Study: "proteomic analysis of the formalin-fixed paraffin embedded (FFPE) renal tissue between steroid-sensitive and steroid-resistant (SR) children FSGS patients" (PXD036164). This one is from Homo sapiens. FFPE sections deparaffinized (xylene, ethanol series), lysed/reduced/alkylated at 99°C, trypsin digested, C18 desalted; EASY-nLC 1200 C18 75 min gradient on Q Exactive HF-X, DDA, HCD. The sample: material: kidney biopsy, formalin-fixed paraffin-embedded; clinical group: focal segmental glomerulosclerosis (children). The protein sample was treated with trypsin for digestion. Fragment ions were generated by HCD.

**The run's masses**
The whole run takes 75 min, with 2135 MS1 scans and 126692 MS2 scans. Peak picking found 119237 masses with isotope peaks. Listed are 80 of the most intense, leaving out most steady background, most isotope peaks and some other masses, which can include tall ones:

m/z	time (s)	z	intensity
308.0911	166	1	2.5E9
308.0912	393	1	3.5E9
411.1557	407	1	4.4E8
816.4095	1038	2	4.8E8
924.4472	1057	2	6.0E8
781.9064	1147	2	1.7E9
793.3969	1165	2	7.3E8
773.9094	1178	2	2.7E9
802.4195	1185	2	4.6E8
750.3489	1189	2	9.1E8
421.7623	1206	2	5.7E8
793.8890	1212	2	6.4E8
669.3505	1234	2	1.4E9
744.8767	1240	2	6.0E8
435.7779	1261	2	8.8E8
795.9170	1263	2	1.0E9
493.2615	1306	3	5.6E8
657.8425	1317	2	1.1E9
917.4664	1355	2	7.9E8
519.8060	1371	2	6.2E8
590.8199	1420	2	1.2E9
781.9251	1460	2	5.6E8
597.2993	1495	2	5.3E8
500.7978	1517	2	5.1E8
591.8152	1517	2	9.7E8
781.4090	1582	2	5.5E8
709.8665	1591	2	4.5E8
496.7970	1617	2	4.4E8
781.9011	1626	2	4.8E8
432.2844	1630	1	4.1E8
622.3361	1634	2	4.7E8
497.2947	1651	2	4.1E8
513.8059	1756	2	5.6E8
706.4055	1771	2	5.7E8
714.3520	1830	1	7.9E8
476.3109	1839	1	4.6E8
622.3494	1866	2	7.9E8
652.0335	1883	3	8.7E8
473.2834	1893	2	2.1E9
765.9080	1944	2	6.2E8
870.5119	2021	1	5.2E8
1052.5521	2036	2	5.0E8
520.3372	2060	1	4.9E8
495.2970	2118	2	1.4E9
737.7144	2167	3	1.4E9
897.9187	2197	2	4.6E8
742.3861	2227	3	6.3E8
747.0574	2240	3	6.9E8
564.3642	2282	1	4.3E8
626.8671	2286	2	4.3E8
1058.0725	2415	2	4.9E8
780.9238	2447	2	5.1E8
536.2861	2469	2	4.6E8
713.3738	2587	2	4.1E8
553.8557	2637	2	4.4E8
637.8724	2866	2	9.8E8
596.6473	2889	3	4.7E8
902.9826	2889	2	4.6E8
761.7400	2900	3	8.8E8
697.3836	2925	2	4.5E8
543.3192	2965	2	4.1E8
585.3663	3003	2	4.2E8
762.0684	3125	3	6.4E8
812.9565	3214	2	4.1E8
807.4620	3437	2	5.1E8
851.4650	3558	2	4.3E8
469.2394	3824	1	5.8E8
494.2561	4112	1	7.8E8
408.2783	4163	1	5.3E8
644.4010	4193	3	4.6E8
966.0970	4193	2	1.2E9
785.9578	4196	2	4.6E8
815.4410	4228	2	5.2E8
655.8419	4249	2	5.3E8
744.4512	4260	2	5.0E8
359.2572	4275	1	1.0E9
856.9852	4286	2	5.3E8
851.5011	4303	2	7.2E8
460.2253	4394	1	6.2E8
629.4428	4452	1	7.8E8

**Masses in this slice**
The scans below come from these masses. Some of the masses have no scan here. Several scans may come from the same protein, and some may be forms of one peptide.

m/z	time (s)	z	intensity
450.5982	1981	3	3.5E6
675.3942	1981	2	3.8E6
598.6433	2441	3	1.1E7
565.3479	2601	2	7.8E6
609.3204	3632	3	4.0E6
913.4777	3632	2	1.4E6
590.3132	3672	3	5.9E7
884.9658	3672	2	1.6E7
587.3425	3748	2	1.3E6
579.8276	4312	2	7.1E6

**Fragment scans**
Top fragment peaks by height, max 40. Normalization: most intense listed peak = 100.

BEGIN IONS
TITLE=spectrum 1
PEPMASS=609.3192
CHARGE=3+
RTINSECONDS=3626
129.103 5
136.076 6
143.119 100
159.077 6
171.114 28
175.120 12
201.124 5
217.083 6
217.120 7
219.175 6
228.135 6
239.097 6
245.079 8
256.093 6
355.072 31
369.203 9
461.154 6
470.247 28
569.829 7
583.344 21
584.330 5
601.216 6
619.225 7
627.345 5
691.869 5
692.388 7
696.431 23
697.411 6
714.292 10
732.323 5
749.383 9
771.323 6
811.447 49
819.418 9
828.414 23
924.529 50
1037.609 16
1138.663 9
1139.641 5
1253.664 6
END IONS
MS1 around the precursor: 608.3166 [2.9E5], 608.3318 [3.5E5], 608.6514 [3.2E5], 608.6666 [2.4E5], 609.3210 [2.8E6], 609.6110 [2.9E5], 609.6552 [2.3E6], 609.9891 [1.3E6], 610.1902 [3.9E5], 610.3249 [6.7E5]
Likeliest peptide: GLGTDEDTIIDIITH(cam)R
Match confidence: probable, 90%
Competing matches: none close
Assigned peaks: 143.119 -> a2 | 159.077 -> internal GT | 171.114 -> b2 | 175.120 -> y1 | 217.083 -> internal TD | 228.135 -> b3 | 245.079 -> internal DE | 369.203 -> y2 | 461.154 -> internal TDED | 470.247 -> y3 | 569.829 -> y9^2 | 627.345 -> y10^2 | 691.869 -> y11^2 | 749.383 -> y12^2 | 771.323 -> b8-18 | 811.447 -> y6 | 819.418 -> y14-18^2 | 828.414 -> y14^2 | 924.529 -> y7 | 1037.609 -> y8 | 1138.663 -> y9 | 1253.664 -> y10

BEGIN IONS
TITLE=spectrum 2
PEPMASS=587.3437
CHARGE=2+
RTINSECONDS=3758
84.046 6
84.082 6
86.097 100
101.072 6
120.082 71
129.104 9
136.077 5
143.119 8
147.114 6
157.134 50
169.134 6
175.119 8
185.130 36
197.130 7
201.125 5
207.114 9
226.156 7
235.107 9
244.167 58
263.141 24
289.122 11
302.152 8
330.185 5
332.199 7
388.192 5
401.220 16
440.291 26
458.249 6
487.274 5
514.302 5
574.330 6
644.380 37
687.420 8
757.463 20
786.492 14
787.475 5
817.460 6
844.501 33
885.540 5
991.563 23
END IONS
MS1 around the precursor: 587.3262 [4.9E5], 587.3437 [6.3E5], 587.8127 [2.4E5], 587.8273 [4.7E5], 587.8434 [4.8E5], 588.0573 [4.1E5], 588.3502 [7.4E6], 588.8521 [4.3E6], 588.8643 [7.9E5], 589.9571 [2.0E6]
Likeliest peptide: (fo)-M(ox)LVVLLQGTR
Match confidence: possible, 40%
Competing matches: none of these [possible, 60%]
Assigned peaks: 84.046 -> Imm-Q-17 | 86.097 -> Imm-L/I | 101.072 -> Imm-Q | 175.119 -> y1 | 289.122 -> b2 | 388.192 -> b3 | 574.330 -> y5 | 687.420 -> y6 | 786.492 -> y7 | 885.540 -> y8

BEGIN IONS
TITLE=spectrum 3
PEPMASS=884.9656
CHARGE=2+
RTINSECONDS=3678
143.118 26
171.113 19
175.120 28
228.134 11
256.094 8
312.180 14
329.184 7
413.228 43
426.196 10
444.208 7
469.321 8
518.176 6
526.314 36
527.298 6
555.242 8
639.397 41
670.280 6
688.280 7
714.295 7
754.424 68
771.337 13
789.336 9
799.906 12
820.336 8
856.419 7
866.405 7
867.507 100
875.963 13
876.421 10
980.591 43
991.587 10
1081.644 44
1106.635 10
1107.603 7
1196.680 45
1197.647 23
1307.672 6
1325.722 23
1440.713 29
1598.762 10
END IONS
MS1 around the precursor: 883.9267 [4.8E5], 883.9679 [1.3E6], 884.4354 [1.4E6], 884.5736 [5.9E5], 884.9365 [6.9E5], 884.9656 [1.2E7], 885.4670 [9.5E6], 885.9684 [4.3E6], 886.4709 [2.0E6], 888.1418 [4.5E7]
Against scan 1, this peptide measures about 57.02 Da lighter. The peaks in common include that scan's b2, b3 and y1. Moved by the same mass: that scan's y2 to 312.180, y3 to 413.228, y6 to 754.424, y7 to 867.507, y8 to 980.591.
Likeliest peptide: GLGTDEDTIIDIITHR
Match confidence: confident, 99%
Competing matches: none close
Assigned peaks: 143.118 -> a2 | 171.113 -> b2 | 175.120 -> y1 | 228.134 -> b3 | 312.180 -> y2 | 329.184 -> b4 | 413.228 -> y3 | 426.196 -> b5-18 | 444.208 -> b5 | 526.314 -> y4 | 555.242 -> b6-18 | 639.397 -> y5 | 670.280 -> b7-18 | 688.280 -> b7 | 754.424 -> y6 | 789.336 -> b8 | 799.906 -> y14^2 | 867.507 -> y7 | 875.963 -> parent-18^2 | 980.591 -> y8 | 1081.644 -> y9 | 1196.680 -> y10 | 1325.722 -> y11

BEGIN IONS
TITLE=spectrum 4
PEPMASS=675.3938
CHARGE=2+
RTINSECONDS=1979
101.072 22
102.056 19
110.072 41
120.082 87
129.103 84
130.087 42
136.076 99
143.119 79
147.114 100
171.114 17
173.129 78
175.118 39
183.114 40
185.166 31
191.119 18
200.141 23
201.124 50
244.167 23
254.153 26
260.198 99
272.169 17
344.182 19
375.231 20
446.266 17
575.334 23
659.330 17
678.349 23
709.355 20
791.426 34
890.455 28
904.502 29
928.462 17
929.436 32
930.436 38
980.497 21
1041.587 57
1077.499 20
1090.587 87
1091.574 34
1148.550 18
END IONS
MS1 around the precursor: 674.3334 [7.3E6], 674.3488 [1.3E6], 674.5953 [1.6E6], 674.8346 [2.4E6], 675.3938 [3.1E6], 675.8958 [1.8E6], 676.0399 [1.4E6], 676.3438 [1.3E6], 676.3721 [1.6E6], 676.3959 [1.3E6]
Likeliest peptide: SLYGK(me)DLIADLK
Match confidence: likely, 65%
Competing matches: SLYGKD(me)LIADLK [unlikely, 20%]; none of these [unlikely, 15%]
The doubt is over which residue is modified.
Assigned peaks (best match): 129.103 -> y1-18 | 130.087 -> y1-17 | 136.076 -> Imm-Y | 147.114 -> y1 | 173.129 -> a2 | 183.114 -> b2-18 | 200.141 -> internal GK(me) | 201.124 -> b2 | 260.198 -> y2 | 375.231 -> y3 | 446.266 -> y4 | 575.334 -> y10^2 | 678.349 -> b6 | 791.426 -> b7 | 904.502 -> b8 | 1090.587 -> b10

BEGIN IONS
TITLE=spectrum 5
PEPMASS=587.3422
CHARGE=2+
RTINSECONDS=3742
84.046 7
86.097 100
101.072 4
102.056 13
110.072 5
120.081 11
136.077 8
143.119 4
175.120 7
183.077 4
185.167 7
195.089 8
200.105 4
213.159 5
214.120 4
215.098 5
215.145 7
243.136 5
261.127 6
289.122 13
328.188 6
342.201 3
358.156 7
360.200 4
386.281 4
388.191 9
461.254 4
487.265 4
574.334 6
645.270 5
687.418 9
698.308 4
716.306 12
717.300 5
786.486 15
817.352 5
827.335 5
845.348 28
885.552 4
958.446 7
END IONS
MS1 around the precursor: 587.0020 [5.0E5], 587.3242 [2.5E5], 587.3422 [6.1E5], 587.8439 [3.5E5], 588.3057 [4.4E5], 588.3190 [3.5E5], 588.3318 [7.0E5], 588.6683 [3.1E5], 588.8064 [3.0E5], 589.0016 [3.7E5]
Likeliest peptide: (fo)-M(ox)LVVLLQGTR
Match confidence: probable, 85%
Competing matches: none of these [unlikely, 15%]
Assigned peaks: 84.046 -> Imm-Q-17 | 86.097 -> Imm-L/I | 101.072 -> Imm-Q | 175.120 -> y1 | 185.167 -> internal LV-28 | 213.159 -> internal LV | 261.127 -> a2 | 289.122 -> b2 | 360.200 -> a3 | 388.191 -> b3 | 461.254 -> y4 | 487.265 -> b4 | 574.334 -> y5 | 687.418 -> y6 | 786.486 -> y7 | 885.552 -> y8

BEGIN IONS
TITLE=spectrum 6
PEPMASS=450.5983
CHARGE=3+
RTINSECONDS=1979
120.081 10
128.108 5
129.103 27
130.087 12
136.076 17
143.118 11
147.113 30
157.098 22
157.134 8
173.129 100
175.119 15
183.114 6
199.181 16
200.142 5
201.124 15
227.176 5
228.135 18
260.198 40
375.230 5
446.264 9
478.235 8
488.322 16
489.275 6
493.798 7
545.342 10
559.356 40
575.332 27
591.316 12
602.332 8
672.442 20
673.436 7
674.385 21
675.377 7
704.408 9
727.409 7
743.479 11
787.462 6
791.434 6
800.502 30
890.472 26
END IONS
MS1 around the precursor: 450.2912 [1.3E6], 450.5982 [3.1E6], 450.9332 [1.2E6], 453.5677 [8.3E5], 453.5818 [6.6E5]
Likeliest peptide: SLYGK(me)DLIADLK
Match confidence: probable, 85%
Competing matches: none of these [unlikely, 15%]
Assigned peaks: 129.103 -> y1-18 | 130.087 -> y1-17 | 136.076 -> Imm-Y | 147.113 -> y1 | 173.129 -> a2 | 183.114 -> b2-18 | 199.181 -> internal LI-28 | 200.142 -> internal GK(me) | 201.124 -> b2 | 227.176 -> internal LI | 260.198 -> y2 | 375.230 -> y3 | 446.264 -> y4 | 478.235 -> internal YGK(me)D | 493.798 -> y9^2 | 559.356 -> y5 | 575.332 -> y10^2 | 602.332 -> b11^2 | 672.442 -> y6 | 787.462 -> y7 | 791.434 -> b7

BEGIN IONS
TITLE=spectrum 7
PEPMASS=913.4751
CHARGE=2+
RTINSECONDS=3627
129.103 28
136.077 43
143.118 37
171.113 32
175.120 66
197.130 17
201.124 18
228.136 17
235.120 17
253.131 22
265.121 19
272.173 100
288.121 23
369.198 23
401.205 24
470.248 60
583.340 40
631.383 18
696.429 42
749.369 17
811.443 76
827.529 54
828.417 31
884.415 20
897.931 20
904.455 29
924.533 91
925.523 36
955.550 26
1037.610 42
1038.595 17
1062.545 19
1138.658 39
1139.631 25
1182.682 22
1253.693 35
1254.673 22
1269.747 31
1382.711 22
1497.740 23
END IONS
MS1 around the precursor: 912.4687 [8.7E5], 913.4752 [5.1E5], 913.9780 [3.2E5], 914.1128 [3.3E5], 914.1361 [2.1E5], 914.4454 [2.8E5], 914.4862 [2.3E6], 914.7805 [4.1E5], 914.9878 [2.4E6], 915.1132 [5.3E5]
Same neutral mass as scan 1, at another charge and at about the same time. The peaks in common include that scan's y2, y3, y6, y7, y8, y9, y12^2 and y14^2.
Likeliest peptide: GLGTDEDTIIDIITH(cam)R
Match confidence: probable, 90%
Competing matches: none close
Assigned peaks: 143.118 -> a2 | 171.113 -> b2 | 175.120 -> y1 | 228.136 -> b3 | 369.198 -> y2 | 470.248 -> y3 | 583.340 -> y4 | 749.369 -> y12^2 | 811.443 -> y6 | 828.417 -> y14^2 | 884.415 -> b9-18 | 904.455 -> parent-18^2 | 924.533 -> y7 | 1037.610 -> y8 | 1138.658 -> y9 | 1253.693 -> y10 | 1382.711 -> y11 | 1497.740 -> y12

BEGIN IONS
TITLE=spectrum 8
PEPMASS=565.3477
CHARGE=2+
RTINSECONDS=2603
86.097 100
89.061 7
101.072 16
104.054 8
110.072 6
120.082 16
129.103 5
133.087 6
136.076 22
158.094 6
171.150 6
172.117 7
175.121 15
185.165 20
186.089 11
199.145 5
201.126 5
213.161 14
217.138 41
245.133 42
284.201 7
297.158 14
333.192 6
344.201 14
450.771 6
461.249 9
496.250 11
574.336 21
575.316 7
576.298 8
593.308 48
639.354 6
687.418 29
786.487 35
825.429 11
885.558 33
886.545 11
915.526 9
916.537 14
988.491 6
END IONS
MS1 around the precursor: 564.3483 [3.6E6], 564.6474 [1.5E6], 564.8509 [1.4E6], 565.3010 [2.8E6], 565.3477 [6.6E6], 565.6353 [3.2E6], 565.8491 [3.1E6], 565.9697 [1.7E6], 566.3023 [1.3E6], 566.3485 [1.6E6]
Against scan 5, this peptide measures about 43.99 Da lighter. Recurring here: that scan's y1, y4, y5, y6, y7 and y8. Moved by the same mass: scan 5's b2 to 245.133, b3 to 344.201.
Likeliest peptide: MLVVLLQGTR
Match confidence: confident, 99%
Competing matches: none close
Assigned peaks: 86.097 -> Imm-L/I | 101.072 -> Imm-Q | 104.054 -> Imm-M | 158.094 -> y1-17 | 171.150 -> internal VV-28 | 175.121 -> y1 | 185.165 -> internal LV-28 | 186.089 -> internal QG | 199.145 -> internal VV | 213.161 -> internal LV | 217.138 -> a2 | 245.133 -> b2 | 333.192 -> y3 | 344.201 -> b3 | 461.249 -> y4 | 574.336 -> y5 | 687.418 -> y6 | 786.487 -> y7 | 885.558 -> y8

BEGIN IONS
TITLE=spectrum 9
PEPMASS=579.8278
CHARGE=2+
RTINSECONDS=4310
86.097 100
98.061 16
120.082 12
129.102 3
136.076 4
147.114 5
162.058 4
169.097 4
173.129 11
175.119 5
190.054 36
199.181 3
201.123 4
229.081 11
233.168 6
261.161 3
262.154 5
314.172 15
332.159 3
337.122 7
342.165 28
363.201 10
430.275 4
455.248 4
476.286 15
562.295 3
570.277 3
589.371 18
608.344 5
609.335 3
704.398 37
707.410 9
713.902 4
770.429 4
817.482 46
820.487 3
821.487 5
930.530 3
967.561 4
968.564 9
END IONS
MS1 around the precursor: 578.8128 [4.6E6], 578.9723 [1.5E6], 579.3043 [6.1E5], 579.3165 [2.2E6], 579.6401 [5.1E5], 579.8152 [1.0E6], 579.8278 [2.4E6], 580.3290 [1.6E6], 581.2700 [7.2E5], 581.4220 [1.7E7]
Likeliest peptide: (fo)-EAILDIITSR
Match confidence: probable, 90%
Competing matches: none close
Assigned peaks: 86.097 -> Imm-L/I | 175.119 -> y1 | 229.081 -> b2 | 262.154 -> y2 | 314.172 -> a3 | 342.165 -> b3 | 363.201 -> y3 | 455.248 -> b4 | 476.286 -> y4 | 570.277 -> b5 | 589.371 -> y5 | 704.398 -> y6 | 817.482 -> y7

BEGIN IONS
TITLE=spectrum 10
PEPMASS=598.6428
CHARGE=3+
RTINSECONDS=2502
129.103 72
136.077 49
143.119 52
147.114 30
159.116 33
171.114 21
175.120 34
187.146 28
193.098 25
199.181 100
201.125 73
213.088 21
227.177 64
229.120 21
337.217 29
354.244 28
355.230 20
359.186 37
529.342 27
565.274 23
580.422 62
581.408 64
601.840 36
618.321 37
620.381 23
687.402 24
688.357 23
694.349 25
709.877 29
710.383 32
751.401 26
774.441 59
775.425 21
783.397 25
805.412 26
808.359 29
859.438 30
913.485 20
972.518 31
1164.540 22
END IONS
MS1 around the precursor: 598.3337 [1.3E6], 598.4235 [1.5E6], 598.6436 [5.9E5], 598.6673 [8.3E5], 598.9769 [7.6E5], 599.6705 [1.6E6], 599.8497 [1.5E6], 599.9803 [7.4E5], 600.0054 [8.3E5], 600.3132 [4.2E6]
Likeliest peptide: DLM(ox)TDLK(me)SEISGDLAR
Match confidence: unlikely, 25%
Competing matches: DLM(ox)TDLKSE(me)ISGDLAR [unlikely, 10%]; none of these [likely, 65%]
The doubt is over which residue is modified.
Assigned peaks (best match): 175.120 -> y1 | 201.125 -> a2 | 229.120 -> b2 | 601.840 -> y11^2 | 618.321 -> y6 | 709.877 -> y13^2 | 710.383 -> y13^2 M+1 | 751.401 -> y14-64^2 | 783.397 -> y14^2

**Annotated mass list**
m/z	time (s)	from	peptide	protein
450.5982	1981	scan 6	SLYGK(me)DLIADLK	ANXA6
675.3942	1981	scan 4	SLYGK(me)DLIADLK (site uncertain)	ANXA6
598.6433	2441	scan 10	DLM(ox)TDLK(me)SEISGDLAR (only a guess)	ANXA6, if the peptide is right
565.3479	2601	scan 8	MLVVLLQGTR	ANXA6
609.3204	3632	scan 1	GLGTDEDTIIDIITH(cam)R	ANXA6
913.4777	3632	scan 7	GLGTDEDTIIDIITH(cam)R	ANXA6
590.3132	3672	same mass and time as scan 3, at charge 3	GLGTDEDTIIDIITHR	ANXA6
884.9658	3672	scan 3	GLGTDEDTIIDIITHR	ANXA6
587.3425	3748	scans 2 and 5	(fo)-M(ox)LVVLLQGTR	ANXA6
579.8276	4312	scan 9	(fo)-EAILDIITSR	ANXA6

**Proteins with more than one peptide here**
- Scans 1, 3, 4, 5, 6, 7, 8 and 9: 4 peptides of Annexin A6 (ANXA6, P08133). These scans cover residues 41-50, 64-75, 157-166 and 378-393 of its 673 residues. Scans 2 and 10 may belong here too.